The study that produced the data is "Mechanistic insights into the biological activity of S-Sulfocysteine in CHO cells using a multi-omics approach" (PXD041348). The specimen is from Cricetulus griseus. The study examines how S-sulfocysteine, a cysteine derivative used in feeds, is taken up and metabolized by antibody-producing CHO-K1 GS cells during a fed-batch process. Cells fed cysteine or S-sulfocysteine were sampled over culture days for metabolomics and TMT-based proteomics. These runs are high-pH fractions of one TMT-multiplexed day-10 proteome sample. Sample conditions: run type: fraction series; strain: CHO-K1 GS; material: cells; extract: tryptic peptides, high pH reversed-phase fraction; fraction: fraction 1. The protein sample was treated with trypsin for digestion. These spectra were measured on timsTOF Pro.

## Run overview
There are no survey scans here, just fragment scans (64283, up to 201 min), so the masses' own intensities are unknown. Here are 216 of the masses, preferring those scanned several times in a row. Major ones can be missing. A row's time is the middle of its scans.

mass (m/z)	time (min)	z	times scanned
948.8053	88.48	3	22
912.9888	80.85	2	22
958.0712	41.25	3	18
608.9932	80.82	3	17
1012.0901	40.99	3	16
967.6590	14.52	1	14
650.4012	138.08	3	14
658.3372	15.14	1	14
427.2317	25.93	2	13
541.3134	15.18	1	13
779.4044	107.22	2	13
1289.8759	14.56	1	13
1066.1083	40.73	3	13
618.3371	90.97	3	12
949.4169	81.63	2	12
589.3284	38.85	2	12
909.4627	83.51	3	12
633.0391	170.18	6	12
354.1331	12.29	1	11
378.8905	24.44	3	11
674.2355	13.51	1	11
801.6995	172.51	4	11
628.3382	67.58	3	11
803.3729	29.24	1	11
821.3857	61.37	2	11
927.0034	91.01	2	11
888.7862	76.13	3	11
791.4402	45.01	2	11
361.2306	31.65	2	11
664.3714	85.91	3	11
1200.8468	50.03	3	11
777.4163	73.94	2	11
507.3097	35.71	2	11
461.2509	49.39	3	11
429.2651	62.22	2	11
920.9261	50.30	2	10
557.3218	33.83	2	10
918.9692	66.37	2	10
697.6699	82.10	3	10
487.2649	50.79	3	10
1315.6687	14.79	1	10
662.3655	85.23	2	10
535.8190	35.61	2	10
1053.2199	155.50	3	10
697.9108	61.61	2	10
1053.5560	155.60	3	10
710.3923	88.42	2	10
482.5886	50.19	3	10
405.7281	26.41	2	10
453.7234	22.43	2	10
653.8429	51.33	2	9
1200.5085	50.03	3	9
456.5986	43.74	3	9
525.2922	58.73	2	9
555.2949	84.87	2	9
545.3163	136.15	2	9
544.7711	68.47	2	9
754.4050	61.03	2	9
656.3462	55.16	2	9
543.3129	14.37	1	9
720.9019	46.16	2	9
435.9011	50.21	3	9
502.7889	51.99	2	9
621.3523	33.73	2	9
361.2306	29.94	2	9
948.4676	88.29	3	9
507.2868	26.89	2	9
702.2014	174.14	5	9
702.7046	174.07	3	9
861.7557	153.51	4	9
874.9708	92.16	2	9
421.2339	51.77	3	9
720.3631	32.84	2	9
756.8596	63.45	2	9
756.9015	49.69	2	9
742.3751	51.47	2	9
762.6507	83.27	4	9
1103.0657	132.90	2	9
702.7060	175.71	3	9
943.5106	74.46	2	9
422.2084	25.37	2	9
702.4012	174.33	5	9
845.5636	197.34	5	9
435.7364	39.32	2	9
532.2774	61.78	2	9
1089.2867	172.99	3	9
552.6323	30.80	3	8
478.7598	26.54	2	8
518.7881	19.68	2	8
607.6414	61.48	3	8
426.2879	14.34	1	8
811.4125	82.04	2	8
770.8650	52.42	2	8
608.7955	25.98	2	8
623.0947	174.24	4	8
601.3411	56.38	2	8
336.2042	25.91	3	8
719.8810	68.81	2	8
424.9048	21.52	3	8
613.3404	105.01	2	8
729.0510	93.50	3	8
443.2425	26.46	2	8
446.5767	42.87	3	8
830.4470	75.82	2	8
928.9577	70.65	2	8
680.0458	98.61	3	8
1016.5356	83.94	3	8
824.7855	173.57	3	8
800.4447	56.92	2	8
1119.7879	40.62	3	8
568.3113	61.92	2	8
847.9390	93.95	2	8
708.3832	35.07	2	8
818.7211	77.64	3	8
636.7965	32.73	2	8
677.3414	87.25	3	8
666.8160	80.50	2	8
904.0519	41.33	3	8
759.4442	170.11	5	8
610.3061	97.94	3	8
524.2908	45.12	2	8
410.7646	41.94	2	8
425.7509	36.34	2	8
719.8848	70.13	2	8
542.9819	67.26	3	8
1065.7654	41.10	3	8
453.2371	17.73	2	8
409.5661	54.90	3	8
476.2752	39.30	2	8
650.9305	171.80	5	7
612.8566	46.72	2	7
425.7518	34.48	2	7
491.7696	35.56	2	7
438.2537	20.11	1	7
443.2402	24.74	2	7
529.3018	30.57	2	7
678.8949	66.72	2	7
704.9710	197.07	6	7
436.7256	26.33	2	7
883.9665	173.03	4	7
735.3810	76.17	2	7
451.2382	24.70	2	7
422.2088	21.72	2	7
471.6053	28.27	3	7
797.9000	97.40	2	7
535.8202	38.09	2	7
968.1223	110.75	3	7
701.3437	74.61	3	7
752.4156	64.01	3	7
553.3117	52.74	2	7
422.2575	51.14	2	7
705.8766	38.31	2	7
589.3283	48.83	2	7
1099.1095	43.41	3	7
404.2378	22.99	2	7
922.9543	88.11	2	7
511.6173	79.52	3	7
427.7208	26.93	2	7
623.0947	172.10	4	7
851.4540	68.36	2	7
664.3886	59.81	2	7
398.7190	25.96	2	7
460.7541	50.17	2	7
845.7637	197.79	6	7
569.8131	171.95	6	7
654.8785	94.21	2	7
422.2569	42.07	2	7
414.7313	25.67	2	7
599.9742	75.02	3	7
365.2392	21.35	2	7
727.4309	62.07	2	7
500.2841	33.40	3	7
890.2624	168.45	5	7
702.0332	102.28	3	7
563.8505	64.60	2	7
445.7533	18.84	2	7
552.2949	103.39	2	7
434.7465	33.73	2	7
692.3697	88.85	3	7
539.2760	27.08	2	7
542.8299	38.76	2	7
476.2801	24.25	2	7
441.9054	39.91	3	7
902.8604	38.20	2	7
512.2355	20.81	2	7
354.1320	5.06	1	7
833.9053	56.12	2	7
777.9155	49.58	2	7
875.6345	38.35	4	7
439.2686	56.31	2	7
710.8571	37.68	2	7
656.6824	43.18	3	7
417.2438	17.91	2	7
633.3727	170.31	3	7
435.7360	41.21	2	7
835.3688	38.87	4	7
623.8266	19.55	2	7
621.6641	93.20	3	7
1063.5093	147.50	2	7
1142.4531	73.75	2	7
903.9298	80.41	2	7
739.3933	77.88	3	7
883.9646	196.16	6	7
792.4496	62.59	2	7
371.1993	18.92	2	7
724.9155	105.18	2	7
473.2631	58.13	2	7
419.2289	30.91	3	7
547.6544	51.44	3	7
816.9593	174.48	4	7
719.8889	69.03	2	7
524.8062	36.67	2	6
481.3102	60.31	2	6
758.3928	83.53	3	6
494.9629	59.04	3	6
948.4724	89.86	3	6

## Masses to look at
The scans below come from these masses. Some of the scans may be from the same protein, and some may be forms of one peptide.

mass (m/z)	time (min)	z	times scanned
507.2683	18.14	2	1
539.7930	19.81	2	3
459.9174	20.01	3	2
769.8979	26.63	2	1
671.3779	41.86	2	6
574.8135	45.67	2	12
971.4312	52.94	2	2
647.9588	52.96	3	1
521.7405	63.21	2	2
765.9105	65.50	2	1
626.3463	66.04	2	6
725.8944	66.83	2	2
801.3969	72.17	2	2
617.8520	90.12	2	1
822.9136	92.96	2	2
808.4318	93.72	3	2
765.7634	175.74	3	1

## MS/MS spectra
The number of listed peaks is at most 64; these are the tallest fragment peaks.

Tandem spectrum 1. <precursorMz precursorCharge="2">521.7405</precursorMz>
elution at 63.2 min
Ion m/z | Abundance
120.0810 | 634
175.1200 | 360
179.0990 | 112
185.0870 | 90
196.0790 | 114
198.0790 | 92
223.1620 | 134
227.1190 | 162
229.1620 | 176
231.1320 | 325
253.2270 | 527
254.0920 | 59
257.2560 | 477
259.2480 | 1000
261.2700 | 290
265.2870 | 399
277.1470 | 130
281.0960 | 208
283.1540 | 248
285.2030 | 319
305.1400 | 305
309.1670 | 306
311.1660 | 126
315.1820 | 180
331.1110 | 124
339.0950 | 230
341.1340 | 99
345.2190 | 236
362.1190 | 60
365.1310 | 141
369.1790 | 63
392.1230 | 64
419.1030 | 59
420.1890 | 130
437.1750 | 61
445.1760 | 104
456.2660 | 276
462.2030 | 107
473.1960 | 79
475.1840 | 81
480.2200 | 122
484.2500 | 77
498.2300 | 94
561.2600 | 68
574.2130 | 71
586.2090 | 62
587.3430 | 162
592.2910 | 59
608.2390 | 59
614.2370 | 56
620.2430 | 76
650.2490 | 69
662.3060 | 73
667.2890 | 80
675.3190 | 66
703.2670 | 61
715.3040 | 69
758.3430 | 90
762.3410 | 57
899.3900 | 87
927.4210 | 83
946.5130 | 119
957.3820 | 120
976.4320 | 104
Ions assigned: none made
Peptide call: unassigned

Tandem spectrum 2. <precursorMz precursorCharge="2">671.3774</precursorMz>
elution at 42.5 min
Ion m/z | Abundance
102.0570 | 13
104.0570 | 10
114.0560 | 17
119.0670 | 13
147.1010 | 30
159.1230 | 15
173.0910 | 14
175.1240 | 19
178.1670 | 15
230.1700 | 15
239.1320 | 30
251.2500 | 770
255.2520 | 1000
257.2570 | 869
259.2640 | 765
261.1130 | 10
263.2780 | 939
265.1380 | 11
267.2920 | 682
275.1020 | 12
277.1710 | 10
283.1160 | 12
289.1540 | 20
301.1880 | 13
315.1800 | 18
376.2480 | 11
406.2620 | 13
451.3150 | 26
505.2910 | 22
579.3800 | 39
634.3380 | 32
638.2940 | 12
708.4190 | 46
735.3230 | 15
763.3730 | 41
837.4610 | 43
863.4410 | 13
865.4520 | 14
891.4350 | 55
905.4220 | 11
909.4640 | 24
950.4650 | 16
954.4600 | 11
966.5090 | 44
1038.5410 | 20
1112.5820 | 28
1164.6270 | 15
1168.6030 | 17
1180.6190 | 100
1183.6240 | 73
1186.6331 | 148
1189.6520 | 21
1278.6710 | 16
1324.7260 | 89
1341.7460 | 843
Ions assigned: 451.3150 [y1 +K[TMTpro]] | 579.3800 [y3 +AG] | 708.4190 [y4 +E] | 837.4610 [y5 +E] | 966.5090 [y6 +E] | 376.2480 [b1 +[TMTpro]-A] | 505.2910 [b2 +E] | 634.3380 [b3 +E] | 763.3730 [b4 +E] | 891.4350 [b6 +AG] | 863.4410 [a6] | 1341.7460 [prec]
Peptide call: [TMTpro]-AEEEAGK[TMTpro], probability 90%

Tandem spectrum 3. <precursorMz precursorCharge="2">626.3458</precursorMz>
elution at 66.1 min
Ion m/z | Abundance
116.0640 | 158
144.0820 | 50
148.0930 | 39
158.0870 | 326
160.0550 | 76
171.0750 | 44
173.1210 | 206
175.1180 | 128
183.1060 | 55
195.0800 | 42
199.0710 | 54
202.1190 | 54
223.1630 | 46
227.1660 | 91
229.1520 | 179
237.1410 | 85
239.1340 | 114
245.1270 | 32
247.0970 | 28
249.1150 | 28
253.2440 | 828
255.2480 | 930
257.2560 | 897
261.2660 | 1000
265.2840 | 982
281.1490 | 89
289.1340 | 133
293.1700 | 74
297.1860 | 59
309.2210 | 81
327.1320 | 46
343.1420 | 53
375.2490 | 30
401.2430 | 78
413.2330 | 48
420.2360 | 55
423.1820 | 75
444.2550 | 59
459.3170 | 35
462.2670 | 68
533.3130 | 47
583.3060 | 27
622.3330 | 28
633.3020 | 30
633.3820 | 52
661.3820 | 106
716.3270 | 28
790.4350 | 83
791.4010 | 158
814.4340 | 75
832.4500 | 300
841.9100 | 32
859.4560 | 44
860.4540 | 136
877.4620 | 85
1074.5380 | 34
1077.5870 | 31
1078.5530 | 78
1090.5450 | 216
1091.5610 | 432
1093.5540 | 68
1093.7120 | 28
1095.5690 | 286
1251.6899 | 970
Ions assigned: 175.1180 [y1 +R] | 462.2670 [y4 +SIS] | 832.4500 [y7 +LQE] | 420.2360 [b1 +[TMTpro]-D] | 661.3820 [b3 +LQ] | 790.4350 [b4 +E] | 877.4620 [b5 +S] | 1077.5870 [b7 +IS] | 245.1270 [y2-NH3] | 444.2550 [y4-H2O] | 814.4340 [y7-H2O] | 859.4560 [b5-H2O] | 633.3820 [a3] | 1251.6899 [prec]
Peptide call: [TMTpro]-DLQESISR, probability 90%

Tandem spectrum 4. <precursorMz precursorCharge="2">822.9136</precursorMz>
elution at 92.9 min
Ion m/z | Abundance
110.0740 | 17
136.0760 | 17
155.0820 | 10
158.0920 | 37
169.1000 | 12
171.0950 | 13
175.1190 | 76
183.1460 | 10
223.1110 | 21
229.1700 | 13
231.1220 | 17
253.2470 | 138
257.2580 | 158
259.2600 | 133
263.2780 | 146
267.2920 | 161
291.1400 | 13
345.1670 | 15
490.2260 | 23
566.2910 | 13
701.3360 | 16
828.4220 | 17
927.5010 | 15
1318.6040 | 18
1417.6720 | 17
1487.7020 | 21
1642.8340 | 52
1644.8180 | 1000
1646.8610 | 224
Ions assigned: 175.1190 [y1 +R] | 490.2260 [y4 +EAD] | 566.2910 [b2 +[TMTpro]-C[Carbamidomethyl]T] | 828.4220 [b4 +YV] | 927.5010 [b5 +V] | 158.0920 [y1-NH3] | 1644.8180 [prec] | 136.0760 [imm Y]
Peptide call: [TMTpro]-C[Carbamidomethyl]TYVVLDEADR, probability 90%

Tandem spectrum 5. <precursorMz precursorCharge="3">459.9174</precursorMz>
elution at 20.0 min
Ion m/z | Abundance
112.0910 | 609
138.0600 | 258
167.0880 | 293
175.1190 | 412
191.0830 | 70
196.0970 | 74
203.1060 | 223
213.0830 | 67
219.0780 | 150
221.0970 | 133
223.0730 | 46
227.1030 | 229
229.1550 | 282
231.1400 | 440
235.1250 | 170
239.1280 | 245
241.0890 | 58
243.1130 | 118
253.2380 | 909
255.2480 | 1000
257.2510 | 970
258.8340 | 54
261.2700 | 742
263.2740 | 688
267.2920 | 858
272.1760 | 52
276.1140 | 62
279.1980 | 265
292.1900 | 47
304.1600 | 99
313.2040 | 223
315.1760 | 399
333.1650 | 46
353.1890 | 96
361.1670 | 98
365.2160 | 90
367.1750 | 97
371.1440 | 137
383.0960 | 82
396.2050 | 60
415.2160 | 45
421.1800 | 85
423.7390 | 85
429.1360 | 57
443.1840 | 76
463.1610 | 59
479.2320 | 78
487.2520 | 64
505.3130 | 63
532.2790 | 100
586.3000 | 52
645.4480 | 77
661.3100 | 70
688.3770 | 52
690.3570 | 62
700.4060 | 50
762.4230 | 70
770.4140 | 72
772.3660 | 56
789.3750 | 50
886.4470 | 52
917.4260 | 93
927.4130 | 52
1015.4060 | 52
Ions assigned: 175.1190 [y1 +R] | 304.1600 [y2 +E] | 532.2790 [y4 +VE] | 661.3100 [y5 +E] | 789.3750 [y6 +Q] | 917.4260 [y7 +Q] | 423.7390 [b4²⁺] | 700.4060 [b3-NH3]
Peptide call: [TMTpro]-RQQEVEER, probability 90%

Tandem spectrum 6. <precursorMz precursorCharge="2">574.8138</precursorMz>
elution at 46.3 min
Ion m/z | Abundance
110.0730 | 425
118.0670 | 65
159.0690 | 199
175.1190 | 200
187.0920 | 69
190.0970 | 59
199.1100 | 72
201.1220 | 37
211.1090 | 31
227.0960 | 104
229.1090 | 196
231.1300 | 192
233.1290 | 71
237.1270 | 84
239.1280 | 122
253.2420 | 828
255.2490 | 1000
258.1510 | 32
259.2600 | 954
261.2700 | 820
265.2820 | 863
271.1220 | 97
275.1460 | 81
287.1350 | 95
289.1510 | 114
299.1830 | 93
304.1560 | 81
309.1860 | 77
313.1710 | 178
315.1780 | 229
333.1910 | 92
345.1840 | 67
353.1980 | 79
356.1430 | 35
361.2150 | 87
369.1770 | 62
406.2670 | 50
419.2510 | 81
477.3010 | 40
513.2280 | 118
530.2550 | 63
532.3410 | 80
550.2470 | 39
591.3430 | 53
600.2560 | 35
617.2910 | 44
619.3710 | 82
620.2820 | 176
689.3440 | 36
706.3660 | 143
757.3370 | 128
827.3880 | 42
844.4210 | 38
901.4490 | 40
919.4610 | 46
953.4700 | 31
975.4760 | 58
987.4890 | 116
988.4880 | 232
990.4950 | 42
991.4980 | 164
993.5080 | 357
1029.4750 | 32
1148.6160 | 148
Ions assigned: 175.1190 [y1 +R] | 304.1560 [y2 +E] | 530.2550 [y4 +PE] | 617.2910 [y5 +S] | 419.2510 [b1 +[TMTpro]-N] | 532.3410 [b2 +L] | 619.3710 [b3 +S] | 287.1350 [y2-NH3] | 513.2280 [y4-NH3] | 600.2560 [y5-NH3] | 1148.6160 [prec]
Peptide call: [TMTpro]-NLSPEER, probability 90%
Another precursor seems to contribute: [TMTpro]-TANDM[Oxidation]IHAENMR (3+), giving 477.3010 [b2] | 591.3430 [b3] | 620.2820 [y5] | 706.3660 [b4] | 757.3370 [y6]

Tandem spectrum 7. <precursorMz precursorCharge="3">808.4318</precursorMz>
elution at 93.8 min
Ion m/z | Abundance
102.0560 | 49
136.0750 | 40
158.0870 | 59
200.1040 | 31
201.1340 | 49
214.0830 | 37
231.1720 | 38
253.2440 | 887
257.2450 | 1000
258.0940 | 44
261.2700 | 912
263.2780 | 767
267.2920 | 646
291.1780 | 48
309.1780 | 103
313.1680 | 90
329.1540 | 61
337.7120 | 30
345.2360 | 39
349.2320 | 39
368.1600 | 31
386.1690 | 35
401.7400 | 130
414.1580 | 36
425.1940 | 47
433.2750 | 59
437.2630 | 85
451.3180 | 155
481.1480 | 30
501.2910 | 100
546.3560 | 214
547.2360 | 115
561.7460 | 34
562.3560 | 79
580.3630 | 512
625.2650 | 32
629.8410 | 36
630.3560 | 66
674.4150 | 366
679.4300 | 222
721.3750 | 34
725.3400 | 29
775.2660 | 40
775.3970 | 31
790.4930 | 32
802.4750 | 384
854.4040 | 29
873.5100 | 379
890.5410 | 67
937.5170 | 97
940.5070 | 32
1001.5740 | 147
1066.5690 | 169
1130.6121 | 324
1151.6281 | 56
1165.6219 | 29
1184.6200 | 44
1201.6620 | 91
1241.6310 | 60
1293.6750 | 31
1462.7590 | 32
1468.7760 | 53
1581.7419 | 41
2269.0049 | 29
Ions assigned: 451.3180 [y1 +K[TMTpro]] | 580.3630 [y2 +E] | 679.4300 [y3 +V] | 937.5170 [y5 +EE] | 1066.5690 [y6 +E] | 1165.6219 [y7 +V] | 1293.6750 [y9 +AG] | 433.2750 [b1 +[TMTpro]-Q] | 546.3560 [b2 +L] | 674.4150 [b3 +Q] | 802.4750 [b4 +Q] | 873.5100 [b5 +A] | 1001.5740 [b6 +Q] | 1130.6121 [b7 +E] | 562.3560 [y2-H2O] | 1184.6200 [b8-NH3] | 1468.7760 [b11-H2O] | 386.1690 [QEAG internal] | 102.0560 [imm E]
Peptide call: [TMTpro]-QLQQAQEAGVEEEVEK[TMTpro], probability 99%

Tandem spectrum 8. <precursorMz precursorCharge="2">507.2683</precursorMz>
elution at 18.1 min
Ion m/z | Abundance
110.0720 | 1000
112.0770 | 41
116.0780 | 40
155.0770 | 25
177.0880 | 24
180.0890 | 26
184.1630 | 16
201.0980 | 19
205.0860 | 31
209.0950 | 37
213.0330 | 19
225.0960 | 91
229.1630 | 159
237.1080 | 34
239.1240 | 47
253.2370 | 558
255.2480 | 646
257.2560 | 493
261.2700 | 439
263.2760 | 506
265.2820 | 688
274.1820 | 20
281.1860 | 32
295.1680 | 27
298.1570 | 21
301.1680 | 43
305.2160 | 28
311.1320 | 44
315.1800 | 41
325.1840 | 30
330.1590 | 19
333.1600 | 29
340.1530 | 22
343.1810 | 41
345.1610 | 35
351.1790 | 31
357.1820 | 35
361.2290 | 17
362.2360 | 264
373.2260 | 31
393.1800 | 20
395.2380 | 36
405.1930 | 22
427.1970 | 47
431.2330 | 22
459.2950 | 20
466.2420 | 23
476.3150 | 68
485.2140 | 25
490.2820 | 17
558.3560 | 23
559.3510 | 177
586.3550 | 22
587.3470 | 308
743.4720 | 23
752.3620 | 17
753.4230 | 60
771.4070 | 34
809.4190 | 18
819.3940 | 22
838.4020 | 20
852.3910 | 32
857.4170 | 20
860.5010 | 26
Ions assigned: none made
Peptide call: none found

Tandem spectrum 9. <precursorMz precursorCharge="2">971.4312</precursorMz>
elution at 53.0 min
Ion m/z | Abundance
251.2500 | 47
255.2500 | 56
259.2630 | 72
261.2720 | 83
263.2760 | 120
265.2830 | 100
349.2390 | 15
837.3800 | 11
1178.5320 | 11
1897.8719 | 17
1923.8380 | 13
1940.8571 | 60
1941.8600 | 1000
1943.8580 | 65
Ions assigned: 837.3800 [b5] | 1941.8600 [prec]
Peptide call: [TMTpro]-C[Carbamidomethyl]DADAPEDQC[Carbamidomethyl]TVTR, probability 60%

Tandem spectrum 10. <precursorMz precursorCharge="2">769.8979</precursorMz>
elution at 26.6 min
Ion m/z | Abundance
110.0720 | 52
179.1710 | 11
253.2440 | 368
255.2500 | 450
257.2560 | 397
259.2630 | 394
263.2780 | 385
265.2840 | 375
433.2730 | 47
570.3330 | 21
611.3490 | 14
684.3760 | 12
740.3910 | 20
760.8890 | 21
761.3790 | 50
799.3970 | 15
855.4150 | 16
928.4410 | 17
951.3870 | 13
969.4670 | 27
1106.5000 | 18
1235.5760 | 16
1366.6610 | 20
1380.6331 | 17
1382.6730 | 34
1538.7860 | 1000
Ions assigned: 611.3490 [y2 +C[Carbamidomethyl]K[TMTpro]] | 740.3910 [y3 +E] | 855.4150 [y4 +D] | 969.4670 [y5 +N] | 1106.5000 [y6 +H] | 433.2730 [b1 +[TMTpro]-Q] | 570.3330 [b2 +H] | 684.3760 [b3 +N] | 799.3970 [b4 +D] | 928.4410 [b5 +E] | 760.8890 [prec-H2O²⁺] | 761.3790 [prec-NH3²⁺] | 1538.7860 [prec] | 110.0720 [imm H]
Peptide call: [TMTpro]-QHNDEC[Carbamidomethyl]K[TMTpro], probability 90%

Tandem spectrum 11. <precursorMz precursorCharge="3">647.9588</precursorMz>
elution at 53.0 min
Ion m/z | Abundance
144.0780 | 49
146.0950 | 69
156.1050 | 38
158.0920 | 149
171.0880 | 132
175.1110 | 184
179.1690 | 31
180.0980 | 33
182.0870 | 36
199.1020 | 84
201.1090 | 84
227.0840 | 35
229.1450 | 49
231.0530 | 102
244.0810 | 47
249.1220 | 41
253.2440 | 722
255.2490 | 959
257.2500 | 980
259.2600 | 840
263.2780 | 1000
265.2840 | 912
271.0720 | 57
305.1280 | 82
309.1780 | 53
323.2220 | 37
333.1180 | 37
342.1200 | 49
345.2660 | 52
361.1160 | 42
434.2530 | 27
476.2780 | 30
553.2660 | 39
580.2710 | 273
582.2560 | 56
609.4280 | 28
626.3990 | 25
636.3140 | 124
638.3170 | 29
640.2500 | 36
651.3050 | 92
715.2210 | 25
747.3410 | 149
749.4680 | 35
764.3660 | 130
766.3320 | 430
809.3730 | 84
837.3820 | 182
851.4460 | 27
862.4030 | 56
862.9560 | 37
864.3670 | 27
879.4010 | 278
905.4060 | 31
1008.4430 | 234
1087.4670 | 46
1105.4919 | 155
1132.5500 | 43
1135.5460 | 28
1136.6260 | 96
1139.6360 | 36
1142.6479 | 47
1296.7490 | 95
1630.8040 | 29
Ions assigned: 476.2780 [y4] | 636.3140 [y5 +C[Carbamidomethyl]] | 764.3660 [y6 +Q] | 879.4010 [y7 +D] | 1008.4430 [y8 +E] | 1105.4919 [y9 +P] | 580.2710 [b2 +[TMTpro]-C[Carbamidomethyl]D] | 651.3050 [b3 +A] | 766.3320 [b4 +D] | 837.3820 [b5 +A] | 158.0920 [y1-NH3] | 747.3410 [y6-NH3] | 1087.4670 [y9-H2O] | 809.3730 [a5]
Peptide call: [TMTpro]-C[Carbamidomethyl]DADAPEDQC[Carbamidomethyl]TVTR, probability 99%

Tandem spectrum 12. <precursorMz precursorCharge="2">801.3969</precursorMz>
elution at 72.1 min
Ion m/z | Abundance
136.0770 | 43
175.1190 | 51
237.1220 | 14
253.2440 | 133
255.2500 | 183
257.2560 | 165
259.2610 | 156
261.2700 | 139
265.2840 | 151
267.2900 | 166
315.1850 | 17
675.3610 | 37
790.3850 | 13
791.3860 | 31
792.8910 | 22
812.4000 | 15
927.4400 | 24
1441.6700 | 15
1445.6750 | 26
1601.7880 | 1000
Ions assigned: 175.1190 [y1 +R] | 675.3610 [y5] | 790.3850 [y6 +D] | 812.4000 [b5] | 927.4400 [b6 +D] | 792.8910 [prec-NH3²⁺] | 1601.7880 [prec] | 136.0770 [imm Y]
Peptide call: [TMTpro]-GTYADDC[Carbamidomethyl]LVQR, probability 90%

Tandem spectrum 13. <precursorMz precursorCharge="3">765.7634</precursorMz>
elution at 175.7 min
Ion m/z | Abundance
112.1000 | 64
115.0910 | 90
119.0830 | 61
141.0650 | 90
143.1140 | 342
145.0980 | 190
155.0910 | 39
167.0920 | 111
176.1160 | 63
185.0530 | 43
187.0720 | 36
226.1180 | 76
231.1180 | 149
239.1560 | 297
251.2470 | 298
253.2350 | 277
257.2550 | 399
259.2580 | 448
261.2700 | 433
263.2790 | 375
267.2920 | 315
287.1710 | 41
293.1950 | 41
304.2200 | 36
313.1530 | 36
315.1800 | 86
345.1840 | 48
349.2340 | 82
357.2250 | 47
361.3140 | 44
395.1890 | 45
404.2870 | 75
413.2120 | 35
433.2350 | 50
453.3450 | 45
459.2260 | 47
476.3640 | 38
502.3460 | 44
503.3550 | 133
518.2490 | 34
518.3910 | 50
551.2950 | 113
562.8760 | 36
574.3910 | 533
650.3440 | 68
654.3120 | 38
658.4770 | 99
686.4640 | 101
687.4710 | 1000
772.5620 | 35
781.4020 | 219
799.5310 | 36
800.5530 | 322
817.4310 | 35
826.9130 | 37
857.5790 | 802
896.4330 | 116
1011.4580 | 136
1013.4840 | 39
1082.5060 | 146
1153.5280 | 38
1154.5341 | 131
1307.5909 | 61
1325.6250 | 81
Ions assigned: 551.2950 [y4] | 781.4020 [y6 +MV] | 896.4330 [y7 +D] | 1011.4580 [y8 +D] | 1082.5060 [y9 +A] | 1153.5280 [y10 +A] | 1325.6250 [y12 +AT] | 404.2870 [b1 +[TMTpro]-V] | 503.3550 [b2 +V] | 574.3910 [b3 +A] | 687.4710 [b4 +L] | 800.5530 [b5 +I] | 857.5790 [b6 +G] | 1307.5909 [y12-H2O] | 654.3120 [y12-H2O²⁺] | 772.5620 [a5] | 187.0720 [AD internal] | 231.1180 [MV internal]
Peptide call: [TMTpro]-VVALIGIATAADDMVTQFR, probability 99%

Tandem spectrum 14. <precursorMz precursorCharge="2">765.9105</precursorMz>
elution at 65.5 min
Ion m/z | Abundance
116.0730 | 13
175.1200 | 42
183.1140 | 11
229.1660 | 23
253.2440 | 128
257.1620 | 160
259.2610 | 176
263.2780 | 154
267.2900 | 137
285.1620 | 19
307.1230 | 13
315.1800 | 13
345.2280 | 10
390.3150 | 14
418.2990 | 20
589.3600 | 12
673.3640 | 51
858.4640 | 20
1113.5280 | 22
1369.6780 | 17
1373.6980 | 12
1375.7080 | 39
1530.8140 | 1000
Ions assigned: 175.1200 [y1 +R] | 673.3640 [y6] | 1113.5280 [y12] | 418.2990 [b1 +[TMTpro]-I] | 589.3600 [b4 +GGG] | 858.4640 [b7 +PGD] | 1530.8140 [prec]
Peptide call: [TMTpro]-IGGGPGDAAEVQR, probability 90%

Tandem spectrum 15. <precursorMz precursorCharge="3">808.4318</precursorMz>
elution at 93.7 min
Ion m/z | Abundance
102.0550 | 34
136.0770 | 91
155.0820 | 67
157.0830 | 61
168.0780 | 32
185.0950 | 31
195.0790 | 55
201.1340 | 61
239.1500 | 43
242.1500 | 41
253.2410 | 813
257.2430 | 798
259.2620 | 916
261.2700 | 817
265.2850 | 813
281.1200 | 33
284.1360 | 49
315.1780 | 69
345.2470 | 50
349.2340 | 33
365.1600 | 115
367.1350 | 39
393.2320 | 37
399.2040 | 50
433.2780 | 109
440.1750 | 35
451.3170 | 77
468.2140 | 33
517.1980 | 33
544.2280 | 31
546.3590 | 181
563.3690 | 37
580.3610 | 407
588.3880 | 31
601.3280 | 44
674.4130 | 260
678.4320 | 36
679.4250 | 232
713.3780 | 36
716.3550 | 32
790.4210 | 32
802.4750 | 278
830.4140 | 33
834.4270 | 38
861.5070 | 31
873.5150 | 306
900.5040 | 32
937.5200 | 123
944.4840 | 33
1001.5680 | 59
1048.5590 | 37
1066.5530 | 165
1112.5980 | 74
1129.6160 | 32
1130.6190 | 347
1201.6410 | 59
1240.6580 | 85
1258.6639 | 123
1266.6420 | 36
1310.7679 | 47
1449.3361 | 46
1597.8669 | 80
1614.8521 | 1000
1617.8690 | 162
The same precursor as scan 7 and at about the same time. Shared peaks include that scan's b5, b6, b7, y1, y2, y3, y5 and y6.
Ions assigned: 451.3170 [y1 +K[TMTpro]] | 580.3610 [y2 +E] | 679.4250 [y3 +V] | 937.5200 [y5 +EE] | 1066.5530 [y6 +E] | 433.2780 [b1 +[TMTpro]-Q] | 546.3590 [b2 +L] | 674.4130 [b3 +Q] | 802.4750 [b4 +Q] | 873.5150 [b5 +A] | 1001.5680 [b6 +Q] | 1130.6190 [b7 +E] | 1201.6410 [b8 +A] | 1258.6639 [b9 +G] | 1048.5590 [y6-H2O] | 1112.5980 [b7-H2O] | 1240.6580 [b9-H2O] | 102.0550 [imm E]
Peptide call: [TMTpro]-QLQQAQEAGVEEEVEK[TMTpro], probability 99%

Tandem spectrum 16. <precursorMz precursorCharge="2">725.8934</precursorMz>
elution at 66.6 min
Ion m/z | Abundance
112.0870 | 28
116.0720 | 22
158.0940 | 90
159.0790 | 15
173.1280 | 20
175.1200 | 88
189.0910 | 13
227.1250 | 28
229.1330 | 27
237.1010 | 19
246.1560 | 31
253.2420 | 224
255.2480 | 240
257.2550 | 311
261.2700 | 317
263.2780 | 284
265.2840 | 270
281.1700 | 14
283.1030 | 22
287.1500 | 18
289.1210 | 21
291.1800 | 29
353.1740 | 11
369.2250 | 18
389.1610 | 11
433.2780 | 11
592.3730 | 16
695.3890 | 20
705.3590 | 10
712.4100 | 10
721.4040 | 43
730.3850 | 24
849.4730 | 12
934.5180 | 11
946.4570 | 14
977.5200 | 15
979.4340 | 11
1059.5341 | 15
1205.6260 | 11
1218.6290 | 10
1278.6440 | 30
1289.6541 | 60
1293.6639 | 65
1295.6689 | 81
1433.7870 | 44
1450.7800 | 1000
Ions assigned: 175.1200 [y1 +R] | 246.1560 [y2 +A] | 730.3850 [y6] | 946.4570 [y8 +SE] | 1059.5341 [y9 +L] | 592.3730 [b3 +[TMTpro]-SLS] | 721.4040 [b4 +E] | 849.4730 [b5 +Q] | 977.5200 [b6 +Q] | 1205.6260 [b8 +LD] | 158.0940 [y1-NH3] | 229.1330 [y2-NH3] | 1450.7800 [prec] | 112.0870 [imm R-NH3]
Peptide call: [TMTpro]-SLSEQQLDAR, probability 90%

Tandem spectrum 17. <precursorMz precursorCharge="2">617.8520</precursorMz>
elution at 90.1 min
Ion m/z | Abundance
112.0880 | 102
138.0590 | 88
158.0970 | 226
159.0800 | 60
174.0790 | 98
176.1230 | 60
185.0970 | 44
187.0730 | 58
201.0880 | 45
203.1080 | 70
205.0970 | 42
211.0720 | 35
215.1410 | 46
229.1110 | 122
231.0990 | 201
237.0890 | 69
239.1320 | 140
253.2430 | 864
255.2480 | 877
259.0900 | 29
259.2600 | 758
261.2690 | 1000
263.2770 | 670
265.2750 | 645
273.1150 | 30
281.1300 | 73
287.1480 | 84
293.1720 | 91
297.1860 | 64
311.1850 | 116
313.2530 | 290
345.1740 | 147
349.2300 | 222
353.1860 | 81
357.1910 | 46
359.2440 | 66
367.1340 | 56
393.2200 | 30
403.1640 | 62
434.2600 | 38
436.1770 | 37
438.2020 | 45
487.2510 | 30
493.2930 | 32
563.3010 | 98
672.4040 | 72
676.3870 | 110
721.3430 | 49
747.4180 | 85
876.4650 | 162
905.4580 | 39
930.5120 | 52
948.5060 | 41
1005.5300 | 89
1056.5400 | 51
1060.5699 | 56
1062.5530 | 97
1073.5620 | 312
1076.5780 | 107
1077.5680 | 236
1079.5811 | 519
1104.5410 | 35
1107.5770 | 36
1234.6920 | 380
Ions assigned: 359.2440 [y3 +ALR] | 672.4040 [y6 +LAE] | 434.2600 [b1 +[TMTpro]-E] | 563.3010 [b2 +E] | 676.3870 [b3 +L] | 747.4180 [b4 +A] | 876.4650 [b5 +E] | 1060.5699 [b7 +AL] | 1234.6920 [prec] | 112.0880 [imm R-NH3]
Peptide call: [TMTpro]-EELAEALR, probability 90%

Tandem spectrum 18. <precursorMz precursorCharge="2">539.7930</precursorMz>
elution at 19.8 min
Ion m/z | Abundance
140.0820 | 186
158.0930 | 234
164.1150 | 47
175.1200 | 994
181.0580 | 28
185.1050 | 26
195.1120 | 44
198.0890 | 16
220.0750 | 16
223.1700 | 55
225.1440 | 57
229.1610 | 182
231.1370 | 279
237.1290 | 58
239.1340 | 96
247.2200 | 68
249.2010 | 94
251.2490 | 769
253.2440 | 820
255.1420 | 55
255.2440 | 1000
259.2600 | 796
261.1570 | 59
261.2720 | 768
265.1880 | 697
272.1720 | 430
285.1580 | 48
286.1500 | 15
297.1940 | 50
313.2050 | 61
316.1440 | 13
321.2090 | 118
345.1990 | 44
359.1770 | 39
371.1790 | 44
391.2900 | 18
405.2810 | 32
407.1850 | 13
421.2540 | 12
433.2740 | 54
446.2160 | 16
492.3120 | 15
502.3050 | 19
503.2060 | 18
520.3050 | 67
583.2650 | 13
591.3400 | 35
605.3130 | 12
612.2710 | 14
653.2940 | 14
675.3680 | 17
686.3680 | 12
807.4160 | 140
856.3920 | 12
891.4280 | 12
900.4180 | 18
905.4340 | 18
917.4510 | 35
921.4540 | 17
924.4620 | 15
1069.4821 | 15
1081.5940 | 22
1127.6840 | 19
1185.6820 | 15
Ions assigned: 175.1200 [y1 +R] | 272.1720 [y2 +P] | 433.2740 [b1 +[TMTpro]-Q] | 520.3050 [b2 +S] | 591.3400 [b3 +A] | 807.4160 [b5 +TD] | 158.0930 [y1-NH3] | 255.1420 [y2-NH3] | 675.3680 [b4-NH3] | 405.2810 [a1] | 492.3120 [a2]
Peptide call: [TMTpro]-QSATDPR, probability 95%

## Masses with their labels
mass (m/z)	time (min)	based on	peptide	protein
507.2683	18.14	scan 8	unassigned	-
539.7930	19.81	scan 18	[TMTpro]-QSATDPR	DNA replication licensing factor MCM4 (A0A061I3T5)
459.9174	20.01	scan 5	[TMTpro]-RQQEVEER	Ddx23
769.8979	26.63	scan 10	[TMTpro]-QHNDEC[Carbamidomethyl]K[TMTpro]	Flap endonuclease 1 (G3IFK1)
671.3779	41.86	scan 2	[TMTpro]-AEEEAGK[TMTpro]	Transmembrane protein 132A (G3IE06)
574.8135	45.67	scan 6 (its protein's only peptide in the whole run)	[TMTpro]-NLSPEER	Glod4 (rests on one peptide)
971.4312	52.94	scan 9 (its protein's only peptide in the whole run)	[TMTpro]-C[Carbamidomethyl]DADAPEDQC[Carbamidomethyl]TVTR (uncertain)	Lmbrd1, if the peptide is right (rests on one peptide)
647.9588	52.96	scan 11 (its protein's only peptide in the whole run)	[TMTpro]-C[Carbamidomethyl]DADAPEDQC[Carbamidomethyl]TVTR	Lmbrd1 (rests on one peptide)
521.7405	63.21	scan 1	unassigned	-
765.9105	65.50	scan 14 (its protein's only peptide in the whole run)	[TMTpro]-IGGGPGDAAEVQR	Rps6kb2 (rests on one peptide)
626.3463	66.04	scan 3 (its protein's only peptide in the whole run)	[TMTpro]-DLQESISR	ubiquitinyl hydrolase 1 (A0A061IA06) (rests on one peptide)
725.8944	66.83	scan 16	[TMTpro]-SLSEQQLDAR	Snx27
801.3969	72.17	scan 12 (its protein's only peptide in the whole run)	[TMTpro]-GTYADDC[Carbamidomethyl]LVQR	YLP motif-containing protein 1 (G3I935) (rests on one peptide)
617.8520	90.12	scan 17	[TMTpro]-EELAEALR	DNA replication licensing factor MCM4 (A0A061I3T5)
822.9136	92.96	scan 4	[TMTpro]-C[Carbamidomethyl]TYVVLDEADR	Ddx23
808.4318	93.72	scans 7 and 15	[TMTpro]-QLQQAQEAGVEEEVEK[TMTpro]	Flap endonuclease 1 (G3IFK1)
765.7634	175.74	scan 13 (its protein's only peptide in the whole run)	[TMTpro]-VVALIGIATAADDMVTQFR	Abhd10 (rests on one peptide)

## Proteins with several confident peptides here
- Scans 4 and 5: 2 peptides of Probable ATP-dependent RNA helicase DDX23 (Ddx23, G3I6K0). These scans cover residues 176-183 and 542-552 of its 819 residues.
- Scans 7, 10 and 15: 2 peptides of Flap endonuclease 1 (I79_022524, G3IFK1). These scans cover residues 110-125 and 168-174 of its 412 residues.
- Scans 17 and 18: 2 peptides of DNA replication licensing factor MCM4 (H671_4g12056, A0A061I3T5). These scans cover residues 799-805 and 827-834 of its 891 residues.